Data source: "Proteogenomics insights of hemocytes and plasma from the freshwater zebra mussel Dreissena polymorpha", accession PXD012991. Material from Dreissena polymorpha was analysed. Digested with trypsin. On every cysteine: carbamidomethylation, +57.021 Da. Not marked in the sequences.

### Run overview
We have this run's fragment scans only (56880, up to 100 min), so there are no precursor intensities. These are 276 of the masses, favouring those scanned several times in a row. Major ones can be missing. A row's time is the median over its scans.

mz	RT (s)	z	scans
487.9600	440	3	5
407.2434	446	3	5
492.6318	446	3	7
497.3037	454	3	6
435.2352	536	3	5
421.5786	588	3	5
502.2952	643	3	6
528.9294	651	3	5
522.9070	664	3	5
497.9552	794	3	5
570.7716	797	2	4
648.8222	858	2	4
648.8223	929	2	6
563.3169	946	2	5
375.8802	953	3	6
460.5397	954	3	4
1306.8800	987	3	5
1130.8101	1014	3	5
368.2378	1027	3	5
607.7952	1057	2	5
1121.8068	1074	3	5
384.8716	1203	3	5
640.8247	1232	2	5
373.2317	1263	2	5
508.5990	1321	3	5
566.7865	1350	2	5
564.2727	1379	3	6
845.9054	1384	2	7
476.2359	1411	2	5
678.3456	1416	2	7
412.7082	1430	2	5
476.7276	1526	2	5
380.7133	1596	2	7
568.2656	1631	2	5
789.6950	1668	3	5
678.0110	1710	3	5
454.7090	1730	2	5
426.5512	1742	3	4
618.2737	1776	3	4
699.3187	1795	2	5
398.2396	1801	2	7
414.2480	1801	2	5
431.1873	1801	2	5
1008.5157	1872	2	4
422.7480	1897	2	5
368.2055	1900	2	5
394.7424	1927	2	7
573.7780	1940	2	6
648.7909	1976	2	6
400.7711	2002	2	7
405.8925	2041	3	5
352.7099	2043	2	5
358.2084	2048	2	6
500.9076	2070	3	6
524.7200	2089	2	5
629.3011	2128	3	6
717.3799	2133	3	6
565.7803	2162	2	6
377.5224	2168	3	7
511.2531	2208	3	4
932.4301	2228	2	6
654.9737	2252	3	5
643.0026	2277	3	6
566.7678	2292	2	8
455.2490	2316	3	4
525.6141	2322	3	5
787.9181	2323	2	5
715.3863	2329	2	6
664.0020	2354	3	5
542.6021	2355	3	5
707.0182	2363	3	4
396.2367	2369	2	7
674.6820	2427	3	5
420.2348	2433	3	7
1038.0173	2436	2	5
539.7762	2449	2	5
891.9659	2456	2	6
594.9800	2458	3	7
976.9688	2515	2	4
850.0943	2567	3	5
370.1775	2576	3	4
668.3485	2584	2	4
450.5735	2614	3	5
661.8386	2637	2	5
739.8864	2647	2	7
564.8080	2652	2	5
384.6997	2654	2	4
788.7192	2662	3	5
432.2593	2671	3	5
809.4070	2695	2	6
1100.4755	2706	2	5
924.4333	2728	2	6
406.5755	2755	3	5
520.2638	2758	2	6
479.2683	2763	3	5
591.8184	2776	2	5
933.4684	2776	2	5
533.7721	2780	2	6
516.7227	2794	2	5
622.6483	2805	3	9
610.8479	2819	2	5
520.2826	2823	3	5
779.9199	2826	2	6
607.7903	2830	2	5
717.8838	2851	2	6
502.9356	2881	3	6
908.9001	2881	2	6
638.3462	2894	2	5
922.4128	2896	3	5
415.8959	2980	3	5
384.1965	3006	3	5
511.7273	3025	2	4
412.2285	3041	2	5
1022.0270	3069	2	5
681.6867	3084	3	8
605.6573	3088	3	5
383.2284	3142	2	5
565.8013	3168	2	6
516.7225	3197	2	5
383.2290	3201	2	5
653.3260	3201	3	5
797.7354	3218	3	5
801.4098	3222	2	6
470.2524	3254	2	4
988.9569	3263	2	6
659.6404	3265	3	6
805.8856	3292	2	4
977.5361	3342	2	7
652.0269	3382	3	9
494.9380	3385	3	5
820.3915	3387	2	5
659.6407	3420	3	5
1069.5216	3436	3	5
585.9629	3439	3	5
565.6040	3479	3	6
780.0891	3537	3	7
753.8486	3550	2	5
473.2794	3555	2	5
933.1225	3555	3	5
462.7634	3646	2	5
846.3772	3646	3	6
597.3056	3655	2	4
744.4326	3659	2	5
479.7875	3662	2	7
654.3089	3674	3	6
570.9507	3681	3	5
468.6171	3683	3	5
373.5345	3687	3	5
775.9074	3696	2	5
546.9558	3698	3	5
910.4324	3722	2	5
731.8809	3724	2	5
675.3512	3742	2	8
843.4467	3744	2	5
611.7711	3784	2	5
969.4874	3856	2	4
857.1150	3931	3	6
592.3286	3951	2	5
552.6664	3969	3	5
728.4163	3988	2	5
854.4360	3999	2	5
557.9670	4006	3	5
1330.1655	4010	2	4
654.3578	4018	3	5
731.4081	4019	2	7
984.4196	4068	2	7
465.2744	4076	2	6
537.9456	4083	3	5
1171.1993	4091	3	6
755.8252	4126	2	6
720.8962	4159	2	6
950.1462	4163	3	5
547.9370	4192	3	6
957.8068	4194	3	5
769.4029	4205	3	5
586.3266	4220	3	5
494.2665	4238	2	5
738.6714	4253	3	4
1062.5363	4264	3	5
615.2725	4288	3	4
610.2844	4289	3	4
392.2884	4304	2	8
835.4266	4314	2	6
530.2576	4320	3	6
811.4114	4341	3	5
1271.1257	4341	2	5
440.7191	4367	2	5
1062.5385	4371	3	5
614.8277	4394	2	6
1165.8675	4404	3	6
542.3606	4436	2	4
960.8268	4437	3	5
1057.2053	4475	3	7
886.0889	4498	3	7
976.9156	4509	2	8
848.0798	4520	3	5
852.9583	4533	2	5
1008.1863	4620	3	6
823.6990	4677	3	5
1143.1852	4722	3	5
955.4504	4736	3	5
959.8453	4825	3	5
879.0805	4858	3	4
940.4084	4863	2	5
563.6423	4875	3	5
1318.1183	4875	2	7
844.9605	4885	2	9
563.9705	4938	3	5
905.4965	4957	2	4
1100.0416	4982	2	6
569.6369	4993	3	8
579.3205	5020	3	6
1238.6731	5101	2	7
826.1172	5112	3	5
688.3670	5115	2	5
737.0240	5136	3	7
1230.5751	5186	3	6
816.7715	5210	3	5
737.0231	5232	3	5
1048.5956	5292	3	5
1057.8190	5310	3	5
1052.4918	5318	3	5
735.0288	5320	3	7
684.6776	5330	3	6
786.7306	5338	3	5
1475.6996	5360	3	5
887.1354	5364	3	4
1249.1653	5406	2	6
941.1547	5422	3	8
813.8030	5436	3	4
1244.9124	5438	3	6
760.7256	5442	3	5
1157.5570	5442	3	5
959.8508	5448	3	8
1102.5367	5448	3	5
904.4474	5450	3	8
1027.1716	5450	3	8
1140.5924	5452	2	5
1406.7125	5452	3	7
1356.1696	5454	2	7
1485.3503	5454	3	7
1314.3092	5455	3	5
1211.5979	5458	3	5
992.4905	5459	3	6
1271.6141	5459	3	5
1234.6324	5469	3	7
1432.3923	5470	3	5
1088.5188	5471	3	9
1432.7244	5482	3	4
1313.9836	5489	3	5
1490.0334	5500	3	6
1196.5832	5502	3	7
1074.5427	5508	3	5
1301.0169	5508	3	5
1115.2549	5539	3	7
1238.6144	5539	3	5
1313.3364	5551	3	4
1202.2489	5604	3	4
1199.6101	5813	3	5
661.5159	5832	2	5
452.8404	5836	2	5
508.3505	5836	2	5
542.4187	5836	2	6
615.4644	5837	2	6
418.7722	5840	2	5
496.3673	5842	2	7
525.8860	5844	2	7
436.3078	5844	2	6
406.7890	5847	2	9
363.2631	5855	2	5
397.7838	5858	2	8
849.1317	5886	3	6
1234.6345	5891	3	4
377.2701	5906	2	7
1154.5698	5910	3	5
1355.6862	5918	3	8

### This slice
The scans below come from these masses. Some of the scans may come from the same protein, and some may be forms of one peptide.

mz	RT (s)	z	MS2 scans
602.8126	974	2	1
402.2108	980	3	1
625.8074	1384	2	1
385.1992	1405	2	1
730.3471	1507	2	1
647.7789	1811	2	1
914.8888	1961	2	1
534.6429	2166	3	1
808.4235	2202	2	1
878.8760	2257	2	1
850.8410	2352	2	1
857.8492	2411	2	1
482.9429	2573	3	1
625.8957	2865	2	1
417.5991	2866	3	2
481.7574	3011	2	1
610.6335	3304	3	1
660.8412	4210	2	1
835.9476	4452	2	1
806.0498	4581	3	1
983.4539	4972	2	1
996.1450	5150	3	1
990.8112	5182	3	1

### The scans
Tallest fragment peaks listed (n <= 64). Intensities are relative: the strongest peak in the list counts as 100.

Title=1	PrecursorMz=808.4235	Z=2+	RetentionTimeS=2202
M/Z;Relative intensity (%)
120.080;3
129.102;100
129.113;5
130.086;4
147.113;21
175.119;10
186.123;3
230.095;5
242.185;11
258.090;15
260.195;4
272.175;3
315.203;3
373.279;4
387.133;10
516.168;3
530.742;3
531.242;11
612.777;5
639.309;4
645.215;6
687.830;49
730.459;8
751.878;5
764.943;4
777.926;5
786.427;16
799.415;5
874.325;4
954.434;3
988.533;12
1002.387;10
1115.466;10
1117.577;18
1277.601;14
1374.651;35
Identified fragments:
y1: 147.113
y2: 260.195
y3: 373.279
y8: 988.533
y9: 1117.577
y10: 1277.601
y10++: 639.309
y11: 1374.651
y11++: 687.830
y12++: 751.878
b2: 242.185
y1-H2O: 129.102
y1-NH3: 130.086
parent-H2O++: 799.415
internal PC-CO: 230.095
internal PC: 258.090
internal PCE: 387.133
internal PCEEE: 645.215
Matches: {"LKPCEEETQQLIK": "99%"}
Protein: t-SNARE coiled-coil homology domain-containing protein (DPMN_160642, A0A9D4EN82)

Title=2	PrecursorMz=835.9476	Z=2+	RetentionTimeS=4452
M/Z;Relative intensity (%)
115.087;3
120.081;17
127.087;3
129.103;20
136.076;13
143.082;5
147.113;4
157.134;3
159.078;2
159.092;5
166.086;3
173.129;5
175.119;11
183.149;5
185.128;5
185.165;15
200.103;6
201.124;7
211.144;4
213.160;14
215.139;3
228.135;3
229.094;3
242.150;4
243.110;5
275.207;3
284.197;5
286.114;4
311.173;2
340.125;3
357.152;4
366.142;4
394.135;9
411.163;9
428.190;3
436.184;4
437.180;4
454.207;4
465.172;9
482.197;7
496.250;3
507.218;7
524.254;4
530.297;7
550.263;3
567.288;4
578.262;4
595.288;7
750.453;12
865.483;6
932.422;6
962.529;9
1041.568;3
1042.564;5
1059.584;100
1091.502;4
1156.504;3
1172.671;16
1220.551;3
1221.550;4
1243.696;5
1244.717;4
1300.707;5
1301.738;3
Identified fragments:
y1: 175.119
y6: 750.453
y7: 865.483
y8: 962.529
y9: 1059.584
y9++: 530.297
y10: 1172.671
y11: 1243.696
b2: 143.082
b5: 428.190
y9-H2O: 1041.568
y9-NH3: 1042.564
b5-NH3: 411.163
b6-NH3: 482.197
b7-NH3: 595.288
a2: 115.087
internal AL-CO: 157.134
internal LP-CO: 183.149
internal AL: 185.128
internal LP: 211.144
internal LT: 215.139
internal NN: 229.094
internal GAL: 242.150
internal NGA: 243.110
internal NNG: 286.114
internal ANNG: 357.152
immonium F: 120.081
Matches: {"AANNGALPPDLTFITR": "99%"}
Protein: Cytochrome c domain-containing protein (DPMN_176872, A0A9D4EBV1)

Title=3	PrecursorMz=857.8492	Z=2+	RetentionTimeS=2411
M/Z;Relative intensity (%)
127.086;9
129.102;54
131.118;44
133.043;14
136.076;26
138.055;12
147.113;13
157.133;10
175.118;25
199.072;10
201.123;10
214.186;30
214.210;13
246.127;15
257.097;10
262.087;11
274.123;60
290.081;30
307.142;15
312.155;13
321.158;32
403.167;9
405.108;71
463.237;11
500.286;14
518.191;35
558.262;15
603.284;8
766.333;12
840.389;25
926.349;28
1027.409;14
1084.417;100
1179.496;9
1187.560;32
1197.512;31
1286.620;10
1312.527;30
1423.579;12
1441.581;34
Identified fragments:
y1: 147.113
y2: 307.142
y4: 463.237
y6: 766.333
y7: 926.349
y8: 1027.409
y9: 1084.417
y10: 1197.512
y11: 1312.527
y12: 1441.581
b2: 274.123
b3: 403.167
b4: 518.191
y1-H2O: 129.102
y10-H2O: 1179.496
y12-H2O: 1423.579
a2: 246.127
internal TC: 262.087
internal CE: 290.081
internal CED: 405.108
immonium C(cam): 133.043
Matches: {"ICEDLGTCE[+14.0157]CGVCK": "90%"}
Protein: Integrin beta (DPMN_058426, A0A9D4HFH2)

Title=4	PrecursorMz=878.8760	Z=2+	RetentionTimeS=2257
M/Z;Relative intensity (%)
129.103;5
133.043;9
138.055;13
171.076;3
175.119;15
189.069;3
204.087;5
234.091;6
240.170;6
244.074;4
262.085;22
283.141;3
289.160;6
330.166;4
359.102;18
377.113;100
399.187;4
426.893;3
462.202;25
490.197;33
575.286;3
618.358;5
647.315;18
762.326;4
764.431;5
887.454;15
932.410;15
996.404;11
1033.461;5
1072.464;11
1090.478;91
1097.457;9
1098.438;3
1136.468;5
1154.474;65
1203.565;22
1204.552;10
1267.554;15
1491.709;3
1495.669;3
Identified fragments:
y1: 175.119
y2: 289.160
y5: 647.315
y6: 762.326
y8: 996.404
y9: 1097.457
y10: 1154.474
y11: 1267.554
y13: 1495.669
b2: 262.085
b3: 377.113
b4: 490.197
y8-CH4SO: 932.410
y10-CH4SO: 1090.478
y10-H2O: 1136.468
y11-CH4SO: 1203.565
b2-H2O: 244.074
b3-H2O: 359.102
a1: 133.043
a2: 234.091
a4: 462.202
internal TDL: 330.166
Matches: {"CTDLIGTSM[+15.9949]DTQENR": "99%"}
Protein: t-SNARE coiled-coil homology domain-containing protein (DPMN_160642, A0A9D4EN82)

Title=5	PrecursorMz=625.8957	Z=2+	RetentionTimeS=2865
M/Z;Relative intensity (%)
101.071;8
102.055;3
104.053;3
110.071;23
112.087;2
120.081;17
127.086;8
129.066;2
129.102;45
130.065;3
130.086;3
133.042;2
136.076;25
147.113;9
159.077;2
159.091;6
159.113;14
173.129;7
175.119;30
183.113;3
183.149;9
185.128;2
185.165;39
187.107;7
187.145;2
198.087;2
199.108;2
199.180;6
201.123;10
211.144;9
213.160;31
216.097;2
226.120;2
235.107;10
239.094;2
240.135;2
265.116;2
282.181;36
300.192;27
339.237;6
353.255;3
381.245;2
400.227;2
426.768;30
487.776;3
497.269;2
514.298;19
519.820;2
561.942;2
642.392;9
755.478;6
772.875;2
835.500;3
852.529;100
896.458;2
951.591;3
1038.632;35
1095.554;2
Identified fragments:
y1: 175.119
y4: 514.298
y5: 642.392
y6: 755.478
y7: 852.529
y7++: 426.768
y8: 951.591
y9: 1038.632
y9++: 519.820
b2: 213.160
b3: 300.192
y4-NH3: 497.269
y7-NH3: 835.500
b3-H2O: 282.181
b4-H2O: 381.245
a2: 185.165
internal VS-CO: 159.113
internal PL-CO: 183.149
internal VS: 187.107
internal PL: 211.144
internal PLK: 339.237
immonium E: 102.055
immonium R-NH3: 112.087
Matches: {"LVSVPLKPIER": "99%"}
Protein: Reelin (DPMN_004902, A0A9D4RW06)

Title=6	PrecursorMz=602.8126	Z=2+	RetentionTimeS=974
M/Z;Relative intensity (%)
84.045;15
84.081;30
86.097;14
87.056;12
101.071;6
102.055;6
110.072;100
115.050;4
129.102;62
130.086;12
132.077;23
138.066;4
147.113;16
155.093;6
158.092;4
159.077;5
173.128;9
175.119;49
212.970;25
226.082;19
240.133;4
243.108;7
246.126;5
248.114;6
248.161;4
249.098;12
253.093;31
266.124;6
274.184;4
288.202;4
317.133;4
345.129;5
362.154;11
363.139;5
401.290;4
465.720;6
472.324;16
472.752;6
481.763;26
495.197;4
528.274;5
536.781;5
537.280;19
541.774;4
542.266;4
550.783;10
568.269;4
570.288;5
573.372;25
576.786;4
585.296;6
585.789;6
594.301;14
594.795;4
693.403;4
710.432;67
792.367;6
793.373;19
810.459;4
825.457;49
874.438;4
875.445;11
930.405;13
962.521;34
Identified fragments:
y1: 175.119
y2: 288.202
y3: 401.290
y4: 472.324
y5: 573.372
y6: 710.432
y7: 825.457
y8: 962.521
y8++: 481.763
b2: 243.108
b4: 495.197
y1-NH3: 158.092
y6-NH3: 693.403
y8-H2O++: 472.752
y9-H2O++: 536.781
y9-NH3++: 537.280
b2-NH3: 226.082
b3-H2O: 362.154
b3-NH3: 363.139
a1: 87.056
parent-NH3++: 594.301
internal HD: 253.093
internal QH: 266.124
immonium Q-NH3: 84.045
immonium L/I: 86.097
immonium Q: 101.071
immonium H: 110.072
Matches: {"NQHDHTALLR": "99%"}
Protein: Large ribosomal subunit protein eL33 (DPMN_140198, A0A9D4G7Q7)

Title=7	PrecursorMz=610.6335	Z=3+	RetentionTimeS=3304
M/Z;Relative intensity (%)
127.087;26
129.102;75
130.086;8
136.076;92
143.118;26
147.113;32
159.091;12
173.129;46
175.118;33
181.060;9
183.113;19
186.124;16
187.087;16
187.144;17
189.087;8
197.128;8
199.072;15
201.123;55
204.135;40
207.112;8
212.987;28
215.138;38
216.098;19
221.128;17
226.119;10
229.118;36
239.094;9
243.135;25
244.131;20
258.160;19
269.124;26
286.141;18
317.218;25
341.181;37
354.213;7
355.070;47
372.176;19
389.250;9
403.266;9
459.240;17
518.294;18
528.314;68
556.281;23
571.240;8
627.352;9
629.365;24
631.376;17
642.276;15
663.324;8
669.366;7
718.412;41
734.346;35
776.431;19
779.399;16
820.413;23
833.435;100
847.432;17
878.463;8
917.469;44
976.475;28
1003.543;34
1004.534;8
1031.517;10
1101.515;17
Identified fragments:
y1: 147.113
y2: 204.135
y3: 317.218
y5: 627.352
y9: 1101.515
b2: 229.118
b3: 286.141
y1-H2O: 129.102
y1-NH3: 130.086
y2-H2O: 186.124
a2: 201.123
immonium Y: 136.076
Matches: {"IDGVTDKDETEFYLGK": "90%"}
Protein: Large ribosomal subunit protein eL33 (DPMN_140198, A0A9D4G7Q7)

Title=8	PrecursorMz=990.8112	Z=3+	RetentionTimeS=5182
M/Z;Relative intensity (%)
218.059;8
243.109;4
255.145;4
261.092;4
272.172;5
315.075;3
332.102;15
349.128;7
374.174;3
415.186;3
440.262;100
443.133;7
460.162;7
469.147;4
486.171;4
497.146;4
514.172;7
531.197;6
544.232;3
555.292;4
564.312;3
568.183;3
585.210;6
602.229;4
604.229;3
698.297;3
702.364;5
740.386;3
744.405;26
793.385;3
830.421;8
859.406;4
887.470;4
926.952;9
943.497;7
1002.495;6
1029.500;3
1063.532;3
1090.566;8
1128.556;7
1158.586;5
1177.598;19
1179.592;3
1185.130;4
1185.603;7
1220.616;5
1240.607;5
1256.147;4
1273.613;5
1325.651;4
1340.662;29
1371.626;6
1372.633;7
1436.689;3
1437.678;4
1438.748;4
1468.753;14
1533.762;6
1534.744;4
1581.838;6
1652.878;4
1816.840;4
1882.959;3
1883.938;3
Identified fragments:
y2: 272.172
y4: 440.262
y5: 555.292
y6: 702.364
y7: 830.421
y8: 943.497
y9: 1090.566
y10: 1177.598
y11: 1340.662
y12: 1468.753
y13: 1581.838
y14: 1652.878
y19++: 1128.556
y21++: 1220.616
y22++: 1256.147
b2: 218.059
b3: 332.102
b4: 460.162
b5: 531.197
b6: 602.229
y2-NH3: 255.145
b3-NH3: 315.075
b4-NH3: 443.133
b5-NH3: 514.172
b6-NH3: 585.210
b7-NH3: 698.297
internal NQ: 243.109
internal ME: 261.092
internal IME: 374.174
Matches: {"CGNQAAIMELDDALKYSFLQFDPAPR": "99%"}
Protein: Serine/threonine-protein phosphatase (DPMN_025473, A0A9D4LR63)

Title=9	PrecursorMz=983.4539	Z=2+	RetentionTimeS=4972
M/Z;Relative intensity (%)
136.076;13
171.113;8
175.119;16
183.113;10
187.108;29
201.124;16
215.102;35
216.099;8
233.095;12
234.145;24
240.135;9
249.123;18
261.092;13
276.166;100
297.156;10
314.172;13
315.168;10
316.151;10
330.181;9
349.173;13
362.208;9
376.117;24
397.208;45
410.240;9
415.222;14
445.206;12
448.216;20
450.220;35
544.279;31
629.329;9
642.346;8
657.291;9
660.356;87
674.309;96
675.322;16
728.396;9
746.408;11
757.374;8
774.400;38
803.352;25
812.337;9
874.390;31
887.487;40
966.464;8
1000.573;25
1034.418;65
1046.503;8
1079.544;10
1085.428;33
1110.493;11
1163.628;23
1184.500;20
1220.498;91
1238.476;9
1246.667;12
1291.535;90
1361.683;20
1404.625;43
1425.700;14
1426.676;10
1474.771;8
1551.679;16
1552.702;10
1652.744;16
Identified fragments:
y1: 175.119
y2: 276.166
y4: 448.216
y6: 674.309
y7: 803.352
y8: 874.390
y9: 1034.418
y10: 1220.498
y11: 1291.535
y12: 1404.625
y13: 1551.679
y14: 1652.744
b2: 215.102
b3: 314.172
b4: 415.222
b7: 746.408
y6-NH3: 657.291
b4-H2O: 397.208
b5-H2O: 544.279
b7-H2O: 728.396
a2: 187.108
internal VT-H2O: 183.113
internal VT: 201.124
internal TF: 249.123
internal TFL: 362.208
Matches: {"DVVTFLAWCAEPEGDTR": "99%"}
Protein: Cytochrome c domain-containing protein (DPMN_176872, A0A9D4EBV1)

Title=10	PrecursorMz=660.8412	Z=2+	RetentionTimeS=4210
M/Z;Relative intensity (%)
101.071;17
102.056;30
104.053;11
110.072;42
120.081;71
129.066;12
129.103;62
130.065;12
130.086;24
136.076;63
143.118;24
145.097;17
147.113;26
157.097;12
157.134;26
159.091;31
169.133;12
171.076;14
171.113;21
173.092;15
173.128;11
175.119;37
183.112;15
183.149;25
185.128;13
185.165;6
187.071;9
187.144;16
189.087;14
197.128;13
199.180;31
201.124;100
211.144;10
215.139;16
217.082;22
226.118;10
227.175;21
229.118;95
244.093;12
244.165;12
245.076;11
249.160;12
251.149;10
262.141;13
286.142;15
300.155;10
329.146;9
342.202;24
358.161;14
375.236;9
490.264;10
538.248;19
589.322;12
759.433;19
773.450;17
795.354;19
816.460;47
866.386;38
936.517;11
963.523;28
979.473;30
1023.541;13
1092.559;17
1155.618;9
Identified fragments:
y1: 147.113
y2: 262.141
y4: 538.248
y6: 795.354
y7: 866.386
y8: 979.473
y9: 1092.559
b2: 229.118
b3: 342.202
y1-H2O: 129.103
y1-NH3: 130.086
a2: 201.124
internal AEQ: 329.146
immonium Q: 101.071
immonium E: 102.056
immonium F: 120.081
Matches: {"DIILAEQFEDK": "99%"}
Protein: Reelin (DPMN_004902, A0A9D4RW06)

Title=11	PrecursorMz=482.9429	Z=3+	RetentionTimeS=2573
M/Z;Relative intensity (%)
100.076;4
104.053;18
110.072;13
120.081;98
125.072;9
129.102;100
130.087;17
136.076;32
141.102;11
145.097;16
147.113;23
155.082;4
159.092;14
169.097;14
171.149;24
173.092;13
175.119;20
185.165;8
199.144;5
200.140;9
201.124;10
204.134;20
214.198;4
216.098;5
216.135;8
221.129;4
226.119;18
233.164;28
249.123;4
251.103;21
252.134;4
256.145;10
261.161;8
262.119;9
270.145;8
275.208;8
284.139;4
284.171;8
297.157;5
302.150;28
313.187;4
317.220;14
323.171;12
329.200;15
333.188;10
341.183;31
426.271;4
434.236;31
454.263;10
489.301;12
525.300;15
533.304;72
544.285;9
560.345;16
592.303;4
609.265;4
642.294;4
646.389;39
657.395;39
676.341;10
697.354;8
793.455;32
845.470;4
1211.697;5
Identified fragments:
y1: 147.113
y2: 204.134
y3: 317.220
y5: 489.301
y6: 560.345
y7: 657.395
y7++: 329.200
b2: 200.140
b6: 676.341
y1-H2O: 129.102
y1-NH3: 130.087
b5-H2O: 544.285
internal PAT-H2O: 252.134
internal PAT: 270.145
internal PATA: 341.183
internal PATAI: 454.263
immonium F: 120.081
Matches: {"AKFNTNLPATAIGK selected as M+1": "99%"}
Protein: Large ribosomal subunit protein eL33 (DPMN_140198, A0A9D4G7Q7)

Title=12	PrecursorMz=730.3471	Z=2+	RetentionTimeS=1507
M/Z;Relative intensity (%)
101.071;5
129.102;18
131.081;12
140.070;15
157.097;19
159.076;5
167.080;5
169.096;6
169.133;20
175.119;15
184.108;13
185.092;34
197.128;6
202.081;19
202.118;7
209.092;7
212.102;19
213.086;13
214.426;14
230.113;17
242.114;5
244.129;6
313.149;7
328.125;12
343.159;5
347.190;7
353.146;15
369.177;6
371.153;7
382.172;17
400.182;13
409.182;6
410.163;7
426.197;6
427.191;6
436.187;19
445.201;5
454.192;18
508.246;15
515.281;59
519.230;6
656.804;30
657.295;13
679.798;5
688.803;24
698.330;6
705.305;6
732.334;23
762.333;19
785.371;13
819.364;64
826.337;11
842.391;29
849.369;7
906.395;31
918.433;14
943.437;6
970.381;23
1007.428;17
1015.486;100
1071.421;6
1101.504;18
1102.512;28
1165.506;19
Identified fragments:
y3: 347.190
y5: 515.281
y7: 732.334
y8: 819.364
y9: 918.433
y10: 1015.486
y10++: 508.246
y11: 1102.512
b2: 157.097
b3: 244.129
b5: 445.201
b9: 785.371
y6-H2O: 657.295
b5-H2O: 427.191
a2: 129.102
internal PAAE: 369.177
Matches: {"VGSNSPVSGCPAAEK": "99%"}
Protein: Reelin (DPMN_004902, A0A9D4RW06)

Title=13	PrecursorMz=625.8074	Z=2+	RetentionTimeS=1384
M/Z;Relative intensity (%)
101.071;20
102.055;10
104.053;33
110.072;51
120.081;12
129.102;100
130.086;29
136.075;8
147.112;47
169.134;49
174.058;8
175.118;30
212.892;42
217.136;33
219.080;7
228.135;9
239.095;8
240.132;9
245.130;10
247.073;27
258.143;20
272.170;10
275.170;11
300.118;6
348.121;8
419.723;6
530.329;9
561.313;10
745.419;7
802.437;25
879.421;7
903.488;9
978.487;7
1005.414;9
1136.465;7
Identified fragments:
y1: 147.112
y2: 275.170
y5: 530.329
y7: 745.419
y8: 802.437
y9: 903.488
b2: 247.073
b3: 348.121
y1-H2O: 129.102
y1-NH3: 130.086
y2-NH3: 258.143
a2: 219.080
immonium Q: 101.071
immonium M: 104.053
Matches: {"MDTTGSQGVVQK": "99%"}
Protein: Integrin beta (DPMN_058426, A0A9D4HFH2)

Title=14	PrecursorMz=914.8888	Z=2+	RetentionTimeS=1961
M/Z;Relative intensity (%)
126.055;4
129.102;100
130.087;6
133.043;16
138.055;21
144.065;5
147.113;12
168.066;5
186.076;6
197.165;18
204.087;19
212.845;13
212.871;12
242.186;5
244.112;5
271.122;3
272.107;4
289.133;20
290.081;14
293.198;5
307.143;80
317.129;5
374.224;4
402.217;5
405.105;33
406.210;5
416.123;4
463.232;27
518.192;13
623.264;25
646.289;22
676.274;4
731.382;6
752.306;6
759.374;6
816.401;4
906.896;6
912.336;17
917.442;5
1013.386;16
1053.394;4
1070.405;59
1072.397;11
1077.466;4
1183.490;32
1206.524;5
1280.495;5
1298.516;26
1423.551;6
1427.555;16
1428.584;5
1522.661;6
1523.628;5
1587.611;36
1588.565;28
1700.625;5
Compared with scan 3, the neutral mass is about 114.08 Da heavier. The peaks in common include scan 3's y1, y2 and y4.
Identified fragments:
y1: 147.113
y2: 307.143
y3: 406.210
y4: 463.232
y5: 623.264
y6: 752.306
y7: 912.336
y8: 1013.386
y9: 1070.405
y10: 1183.490
y11: 1298.516
y12: 1427.555
y13: 1587.611
b2: 242.186
b3: 402.217
b5: 646.289
b6: 759.374
b7: 816.401
b8: 917.442
b9: 1077.466
b10: 1206.524
b12: 1423.551
y1-H2O: 129.102
y1-NH3: 130.087
y2-H2O: 289.133
y9-NH3: 1053.394
y11-H2O: 1280.495
a3: 374.224
internal CE: 290.081
internal CGV: 317.129
internal CED: 405.105
internal ICED: 518.192
immonium C(cam): 133.043
Matches: {"KICEDLGTCECGVCK": "99%"}
Protein: Integrin beta (DPMN_058426, A0A9D4HFH2)

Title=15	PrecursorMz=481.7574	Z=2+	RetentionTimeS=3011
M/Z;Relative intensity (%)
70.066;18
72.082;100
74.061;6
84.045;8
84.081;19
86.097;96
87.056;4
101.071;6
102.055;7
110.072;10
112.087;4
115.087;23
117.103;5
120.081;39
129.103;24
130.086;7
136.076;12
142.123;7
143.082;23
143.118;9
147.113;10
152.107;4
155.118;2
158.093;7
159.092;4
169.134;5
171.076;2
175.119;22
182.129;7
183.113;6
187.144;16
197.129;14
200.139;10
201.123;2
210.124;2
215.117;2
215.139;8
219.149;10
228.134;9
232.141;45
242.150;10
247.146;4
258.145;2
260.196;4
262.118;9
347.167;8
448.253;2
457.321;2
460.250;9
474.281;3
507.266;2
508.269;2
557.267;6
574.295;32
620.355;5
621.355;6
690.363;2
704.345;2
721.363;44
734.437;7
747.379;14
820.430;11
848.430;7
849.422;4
Identified fragments:
y1: 175.119
y2: 232.141
y3: 347.167
y4: 460.250
y5: 574.295
y6: 721.363
y7: 820.430
b2: 143.082
b3: 242.150
y1-NH3: 158.093
y2-NH3: 215.117
y5-NH3: 557.267
a2: 115.087
internal NL-CO: 200.139
internal VF-CO: 219.149
internal NL: 228.134
internal VF: 247.146
internal FN: 262.118
immonium V: 72.082
immonium L/I: 86.097
immonium N: 87.056
immonium R-NH3: 112.087
immonium F: 120.081
Matches: {"AAVFNLDGR": "99%"}
Protein: Reelin (DPMN_004902, A0A9D4RW06)

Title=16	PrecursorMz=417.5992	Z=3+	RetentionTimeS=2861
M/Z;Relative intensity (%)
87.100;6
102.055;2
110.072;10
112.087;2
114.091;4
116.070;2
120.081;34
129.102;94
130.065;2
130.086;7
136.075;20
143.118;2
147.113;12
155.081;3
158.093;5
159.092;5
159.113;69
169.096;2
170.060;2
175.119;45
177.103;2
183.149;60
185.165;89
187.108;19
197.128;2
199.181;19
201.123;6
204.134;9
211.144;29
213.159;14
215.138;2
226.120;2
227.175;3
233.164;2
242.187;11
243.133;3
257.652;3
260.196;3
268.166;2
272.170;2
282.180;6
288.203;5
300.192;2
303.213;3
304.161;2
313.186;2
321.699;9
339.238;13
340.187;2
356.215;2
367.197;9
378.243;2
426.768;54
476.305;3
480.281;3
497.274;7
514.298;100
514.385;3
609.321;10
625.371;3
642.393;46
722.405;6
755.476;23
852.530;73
Same neutral mass as scan 5, in a different charge state and at about the same time. Recurring here: scan 5's b2, b3, y1, y4, y5, y6, y7 and y7++.
Identified fragments:
y1: 175.119
y2: 304.161
y4: 514.298
y4++: 257.652
y5: 642.393
y5++: 321.699
y6: 755.476
y6++: 378.243
y7: 852.530
y7++: 426.768
y8++: 476.305
b2: 213.159
b3: 300.192
y1-NH3: 158.093
y4-NH3: 497.274
y5-NH3: 625.371
y5-NH3++: 313.186
b3-H2O: 282.180
a2: 185.165
internal VS-CO: 159.113
internal VS-H2O: 169.096
internal PL-CO: 183.149
internal VS: 187.108
internal VP: 197.128
internal PL: 211.144
internal IE-CO: 215.138
internal LK: 242.187
internal IE: 243.133
internal PLK: 339.238
internal PIE: 340.187
immonium E: 102.055
immonium R-NH3: 112.087
Matches: {"LVSVPLKPIER": "99%"}
Protein: Reelin (DPMN_004902, A0A9D4RW06)

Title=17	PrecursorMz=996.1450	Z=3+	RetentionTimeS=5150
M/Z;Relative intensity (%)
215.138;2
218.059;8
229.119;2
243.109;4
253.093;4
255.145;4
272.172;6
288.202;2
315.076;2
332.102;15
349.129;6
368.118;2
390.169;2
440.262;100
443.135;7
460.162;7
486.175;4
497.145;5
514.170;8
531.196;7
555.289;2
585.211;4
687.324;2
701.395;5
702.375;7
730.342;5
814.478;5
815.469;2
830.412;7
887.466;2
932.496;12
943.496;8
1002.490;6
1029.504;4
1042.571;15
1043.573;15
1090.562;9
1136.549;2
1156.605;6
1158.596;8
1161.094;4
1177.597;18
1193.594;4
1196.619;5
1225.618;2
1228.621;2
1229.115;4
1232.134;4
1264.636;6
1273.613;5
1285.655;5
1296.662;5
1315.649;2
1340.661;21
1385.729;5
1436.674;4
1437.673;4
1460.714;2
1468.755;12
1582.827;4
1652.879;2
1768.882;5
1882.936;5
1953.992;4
Against scan 8, the neutral mass is about 16.00 Da heavier. The peaks in common include scan 8's y5, y7, y8, y9, y10, y11, y12 and y14. Moved by the same mass, divided by the ion's charge: that scan's y19++ to 1136.549, y21++ to 1228.621.
Identified fragments:
y2: 272.172
y4: 440.262
y5: 555.289
y7: 830.412
y8: 943.496
y9: 1090.562
y10: 1177.597
y11: 1340.661
y12: 1468.755
y14: 1652.879
y16: 1882.936
y19++: 1136.549
y21++: 1228.621
b2: 218.059
b3: 332.102
b4: 460.162
b5: 531.196
y2-NH3: 255.145
y21-CH4SO++: 1196.619
b3-NH3: 315.076
b4-NH3: 443.135
b5-NH3: 514.170
b6-NH3: 585.211
internal LD: 229.119
internal NQ: 243.109
internal IM[+15.9949]E: 390.169
y21++ 13C: 1229.115
Matches: {"CGNQAAIM[+15.9949]ELDDALKYSFLQFDPAPR": "99%"}
Protein: Serine/threonine-protein phosphatase (DPMN_025473, A0A9D4LR63)

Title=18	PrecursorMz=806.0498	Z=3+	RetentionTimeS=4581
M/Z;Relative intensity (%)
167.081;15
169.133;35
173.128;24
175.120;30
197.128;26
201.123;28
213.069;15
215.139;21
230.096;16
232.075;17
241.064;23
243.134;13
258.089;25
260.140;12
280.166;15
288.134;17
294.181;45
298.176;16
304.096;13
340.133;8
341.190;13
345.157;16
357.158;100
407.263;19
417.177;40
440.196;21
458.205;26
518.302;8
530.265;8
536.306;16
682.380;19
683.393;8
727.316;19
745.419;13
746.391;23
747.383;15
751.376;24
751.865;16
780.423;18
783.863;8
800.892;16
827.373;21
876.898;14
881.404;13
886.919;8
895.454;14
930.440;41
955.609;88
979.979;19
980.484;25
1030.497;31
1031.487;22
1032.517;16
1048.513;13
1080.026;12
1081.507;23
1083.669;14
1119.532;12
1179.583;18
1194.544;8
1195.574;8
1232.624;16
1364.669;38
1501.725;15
Identified fragments:
y2: 294.181
y3: 407.263
y4: 536.306
y6: 780.423
y7: 895.454
y8: 1032.517
y9: 1179.583
y11: 1364.669
y12: 1501.725
y12++: 751.376
y13++: 800.892
y15++: 886.919
y16++: 930.440
y17++: 979.979
y18++: 1030.497
y19++: 1080.026
b2: 258.089
b3: 357.158
b4: 458.205
y4-H2O: 518.302
y4-NH3++: 260.140
b4-H2O: 440.196
a2: 230.096
internal PV-CO: 169.133
internal VT-CO: 173.128
internal PV: 197.128
internal VT: 201.123
internal EL-CO: 215.139
internal EL: 243.134
internal PVT-H2O: 280.166
internal PVT: 298.176
y17++ 13C: 980.484
Matches: {"CPVTVSGDVHGQFHDLMELFK": "99%"}
Protein: Serine/threonine-protein phosphatase (DPMN_025473, A0A9D4LR63)

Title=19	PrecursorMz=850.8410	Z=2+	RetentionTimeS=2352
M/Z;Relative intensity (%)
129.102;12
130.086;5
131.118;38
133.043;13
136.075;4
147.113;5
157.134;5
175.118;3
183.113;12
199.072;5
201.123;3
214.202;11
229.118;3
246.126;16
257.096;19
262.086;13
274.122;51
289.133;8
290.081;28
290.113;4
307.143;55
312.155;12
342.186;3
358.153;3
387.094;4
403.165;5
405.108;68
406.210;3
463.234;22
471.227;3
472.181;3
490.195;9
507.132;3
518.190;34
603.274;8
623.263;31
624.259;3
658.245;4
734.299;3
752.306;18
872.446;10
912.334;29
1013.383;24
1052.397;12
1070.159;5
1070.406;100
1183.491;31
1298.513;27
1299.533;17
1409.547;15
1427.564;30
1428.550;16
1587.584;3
Against scan 3, the neutral mass is about 14.02 Da lighter. The peaks in common include scan 3's b2, b3, b4, y1, y2 and y4. Moved by the same mass: that scan's y6 to 752.306, y7 to 912.334, y8 to 1013.383, y9 to 1070.406, y10 to 1183.491.
Identified fragments:
y1: 147.113
y2: 307.143
y3: 406.210
y4: 463.234
y5: 623.263
y6: 752.306
y7: 912.334
y8: 1013.383
y9: 1070.406
y10: 1183.491
y11: 1298.513
y12: 1427.564
y13: 1587.584
b2: 274.122
b3: 403.165
b4: 518.190
y1-H2O: 129.102
y1-NH3: 130.086
y2-H2O: 289.133
y2-NH3: 290.113
y6-H2O: 734.299
y9-H2O: 1052.397
y12-H2O: 1409.547
a2: 246.126
a4: 490.195
internal DL-CO: 201.123
internal DL: 229.118
internal TC: 262.086
internal CE: 290.081
internal CED-H2O: 387.094
internal CED: 405.108
internal CECG: 507.132
immonium C(cam): 133.043
Matches: {"ICEDLGTCECGVCK": "99%"}
Protein: Integrin beta (DPMN_058426, A0A9D4HFH2)

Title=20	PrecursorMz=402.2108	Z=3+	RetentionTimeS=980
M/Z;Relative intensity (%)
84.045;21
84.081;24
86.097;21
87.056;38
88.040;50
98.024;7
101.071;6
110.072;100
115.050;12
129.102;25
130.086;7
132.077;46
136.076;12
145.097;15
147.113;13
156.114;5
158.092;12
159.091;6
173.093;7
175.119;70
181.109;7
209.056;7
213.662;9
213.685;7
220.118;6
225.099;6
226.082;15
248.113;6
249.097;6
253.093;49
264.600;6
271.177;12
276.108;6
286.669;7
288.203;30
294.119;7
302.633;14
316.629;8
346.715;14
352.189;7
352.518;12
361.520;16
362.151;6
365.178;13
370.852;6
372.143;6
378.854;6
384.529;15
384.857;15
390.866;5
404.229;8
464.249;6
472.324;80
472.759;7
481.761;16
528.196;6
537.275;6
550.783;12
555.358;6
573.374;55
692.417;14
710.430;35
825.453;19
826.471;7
The same neutral mass as scan 6, at another charge and at about the same time. Recurring here: that scan's y1, y2, y4, y5, y6, y7 and y8++.
Identified fragments:
y1: 175.119
y2: 288.203
y4: 472.324
y5: 573.374
y6: 710.430
y7: 825.453
y8++: 481.761
b5++: 316.629
y1-NH3: 158.092
y2-NH3: 271.177
y5-H2O: 555.358
y6-H2O: 692.417
y6-H2O++: 346.715
y7-H2O++: 404.229
y8-H2O++: 472.759
y9-NH3++: 537.275
b2-H2O: 225.099
b2-NH3: 226.082
a1: 87.056
internal TA-CO: 145.097
internal TA: 173.093
internal HD: 253.093
immonium Q-NH3: 84.045
immonium L/I: 86.097
immonium D: 88.040
immonium Q: 101.071
immonium H: 110.072
Matches: {"NQHDHTALLR": "99%"}
Protein: Large ribosomal subunit protein eL33 (DPMN_140198, A0A9D4G7Q7)

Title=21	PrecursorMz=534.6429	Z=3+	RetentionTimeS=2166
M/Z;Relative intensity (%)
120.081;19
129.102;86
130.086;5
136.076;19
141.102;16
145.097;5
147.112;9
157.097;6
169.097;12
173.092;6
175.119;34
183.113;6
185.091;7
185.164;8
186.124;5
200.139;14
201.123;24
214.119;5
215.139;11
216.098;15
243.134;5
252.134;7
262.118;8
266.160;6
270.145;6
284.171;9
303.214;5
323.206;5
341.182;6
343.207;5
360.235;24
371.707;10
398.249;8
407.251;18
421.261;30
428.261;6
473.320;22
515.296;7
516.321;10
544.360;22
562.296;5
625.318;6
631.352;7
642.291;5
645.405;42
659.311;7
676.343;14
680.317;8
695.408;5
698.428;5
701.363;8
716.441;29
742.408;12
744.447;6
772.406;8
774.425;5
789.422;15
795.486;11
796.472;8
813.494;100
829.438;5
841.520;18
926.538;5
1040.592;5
Identified fragments:
y1: 175.119
y2: 303.214
y3: 360.235
y4: 473.320
y5: 544.360
y6: 645.405
y6++: 323.206
y7: 716.441
y8: 813.494
y8++: 407.251
b2: 200.139
b5: 562.296
b6: 676.343
b7: 789.422
y3-NH3: 343.207
y7-H2O: 698.428
y8-H2O: 795.486
y8-NH3: 796.472
y8-H2O++: 398.249
b2-NH3: 183.113
b6-NH3: 659.311
b7-NH3: 772.406
internal PA-CO: 141.102
internal AT-CO: 145.097
internal PA: 169.097
internal AT: 173.092
internal GK: 186.124
internal NT: 216.098
internal PAT-H2O: 252.134
internal FN: 262.118
internal PAT: 270.145
internal PATA: 341.182
immonium F: 120.081
Matches: {"AKFNTNLPATAIGKR": "98%"}
Protein: Large ribosomal subunit protein eL33 (DPMN_140198, A0A9D4G7Q7)

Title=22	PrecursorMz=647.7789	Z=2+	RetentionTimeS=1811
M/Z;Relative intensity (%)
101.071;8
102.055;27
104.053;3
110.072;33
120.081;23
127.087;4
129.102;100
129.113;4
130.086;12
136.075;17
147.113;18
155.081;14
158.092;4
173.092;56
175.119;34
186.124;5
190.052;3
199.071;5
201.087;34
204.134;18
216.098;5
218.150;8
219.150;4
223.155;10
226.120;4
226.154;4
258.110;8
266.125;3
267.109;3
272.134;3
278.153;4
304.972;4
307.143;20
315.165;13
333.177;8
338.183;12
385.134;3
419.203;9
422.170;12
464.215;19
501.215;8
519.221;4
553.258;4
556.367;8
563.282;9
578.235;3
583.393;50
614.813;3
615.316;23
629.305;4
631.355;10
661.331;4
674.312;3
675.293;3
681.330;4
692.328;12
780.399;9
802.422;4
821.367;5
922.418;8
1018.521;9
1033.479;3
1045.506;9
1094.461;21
Identified fragments:
y1: 147.113
y2: 204.134
y3: 333.177
y4: 464.215
y5: 563.282
y6: 692.328
y7: 821.367
y8: 922.418
y9++: 519.221
y10: 1094.461
b2: 201.087
b3: 258.110
y1-H2O: 129.102
y1-NH3: 130.086
y2-H2O: 186.124
y3-H2O: 315.165
y6-H2O: 674.312
y6-NH3: 675.293
a2: 173.092
immonium E: 102.055
immonium M: 104.053
Matches: {"AEGDTEEVMEGK": "99%"}
Protein: Integrin beta (DPMN_058426, A0A9D4HFH2)

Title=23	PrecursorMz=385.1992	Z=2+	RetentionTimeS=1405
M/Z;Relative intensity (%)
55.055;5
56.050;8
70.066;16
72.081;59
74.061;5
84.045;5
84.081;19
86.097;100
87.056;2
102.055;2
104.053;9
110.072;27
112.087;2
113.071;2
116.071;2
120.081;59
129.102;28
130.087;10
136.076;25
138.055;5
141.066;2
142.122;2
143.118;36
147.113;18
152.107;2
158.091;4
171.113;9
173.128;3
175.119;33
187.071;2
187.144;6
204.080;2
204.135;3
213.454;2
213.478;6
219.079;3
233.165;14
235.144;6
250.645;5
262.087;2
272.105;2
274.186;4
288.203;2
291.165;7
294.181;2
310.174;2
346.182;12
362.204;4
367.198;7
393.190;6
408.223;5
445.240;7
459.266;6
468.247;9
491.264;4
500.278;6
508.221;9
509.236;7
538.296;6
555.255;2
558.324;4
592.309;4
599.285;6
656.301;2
Identified fragments:
y1: 147.113
y2: 310.174
y3: 367.198
y4: 468.247
y5: 599.285
b2: 171.113
y1-H2O: 129.102
y1-NH3: 130.087
a2: 143.118
immonium V: 72.081
immonium T: 74.061
immonium K-NH3: 84.081
immonium M: 104.053
immonium Y: 136.076
Matches: {"AVMTGYK": "80%"}
Protein: Large ribosomal subunit protein eL33 (DPMN_140198, A0A9D4G7Q7), if the peptide is right

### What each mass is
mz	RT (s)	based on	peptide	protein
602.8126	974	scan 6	NQHDHTALLR	Large ribosomal subunit protein eL33 (A0A9D4G7Q7)
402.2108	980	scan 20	NQHDHTALLR	Large ribosomal subunit protein eL33 (A0A9D4G7Q7)
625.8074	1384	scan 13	MDTTGSQGVVQK	Integrin beta (A0A9D4HFH2)
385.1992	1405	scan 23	AVMTGYK (uncertain)	Large ribosomal subunit protein eL33 (A0A9D4G7Q7), if the peptide is right
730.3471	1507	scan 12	VGSNSPVSGCPAAEK	Reelin (A0A9D4RW06)
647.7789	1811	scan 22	AEGDTEEVMEGK	Integrin beta (A0A9D4HFH2)
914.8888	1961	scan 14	KICEDLGTCECGVCK	Integrin beta (A0A9D4HFH2)
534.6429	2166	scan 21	AKFNTNLPATAIGKR	Large ribosomal subunit protein eL33 (A0A9D4G7Q7)
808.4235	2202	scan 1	LKPCEEETQQLIK	t-SNARE coiled-coil homology domain-containing protein (A0A9D4EN82)
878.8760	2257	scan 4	CTDLIGTSM[+15.9949]DTQENR	t-SNARE coiled-coil homology domain-containing protein (A0A9D4EN82)
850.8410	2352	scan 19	ICEDLGTCECGVCK	Integrin beta (A0A9D4HFH2)
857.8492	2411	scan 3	ICEDLGTCE[+14.0157]CGVCK	Integrin beta (A0A9D4HFH2)
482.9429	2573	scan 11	AKFNTNLPATAIGK selected as M+1	Large ribosomal subunit protein eL33 (A0A9D4G7Q7)
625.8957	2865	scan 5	LVSVPLKPIER	Reelin (A0A9D4RW06)
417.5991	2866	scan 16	LVSVPLKPIER	Reelin (A0A9D4RW06)
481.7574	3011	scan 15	AAVFNLDGR	Reelin (A0A9D4RW06)
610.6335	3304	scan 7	IDGVTDKDETEFYLGK	Large ribosomal subunit protein eL33 (A0A9D4G7Q7)
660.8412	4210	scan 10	DIILAEQFEDK	Reelin (A0A9D4RW06)
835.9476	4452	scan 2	AANNGALPPDLTFITR	Cytochrome c domain-containing protein (A0A9D4EBV1)
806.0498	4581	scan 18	CPVTVSGDVHGQFHDLMELFK	Serine/threonine-protein phosphatase (A0A9D4LR63)
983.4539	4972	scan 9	DVVTFLAWCAEPEGDTR	Cytochrome c domain-containing protein (A0A9D4EBV1)
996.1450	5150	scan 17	CGNQAAIM[+15.9949]ELDDALKYSFLQFDPAPR	Serine/threonine-protein phosphatase (A0A9D4LR63)
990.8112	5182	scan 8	CGNQAAIMELDDALKYSFLQFDPAPR	Serine/threonine-protein phosphatase (A0A9D4LR63)

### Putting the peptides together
- Scans 1 and 4: 2 peptides of t-SNARE coiled-coil homology domain-containing protein (DPMN_160642, A0A9D4EN82). These scans cover residues 50-64 and 67-79 of its 267 residues.
- Scans 2 and 9: 2 peptides of Cytochrome c domain-containing protein (DPMN_176872, A0A9D4EBV1). These scans cover residues 167-182 and 249-265 of its 304 residues.
- Scans 3, 13, 14, 19 and 22: 4 peptides of Integrin beta (DPMN_058426, A0A9D4HFH2). These scans cover residues 359-370, 510-521 and 530-544 of its 795 residues.
- Scans 5, 10, 12, 15 and 16: 4 peptides of Reelin (DPMN_004902, A0A9D4RW06). These scans cover residues 526-536, 634-644, 860-868 and 890-904 of its 1178 residues.
- Scans 6, 7, 11, 20 and 21: 4 peptides of Large ribosomal subunit protein eL33 (DPMN_140198, A0A9D4G7Q7). These scans cover residues 33-58 and 100-114 of its 124 residues. Scan 23 may belong here too.
- Scans 8, 17 and 18: 2 peptides of Serine/threonine-protein phosphatase (DPMN_025473, A0A9D4LR63). These scans cover residues 51-71 and 270-295 of its 310 residues.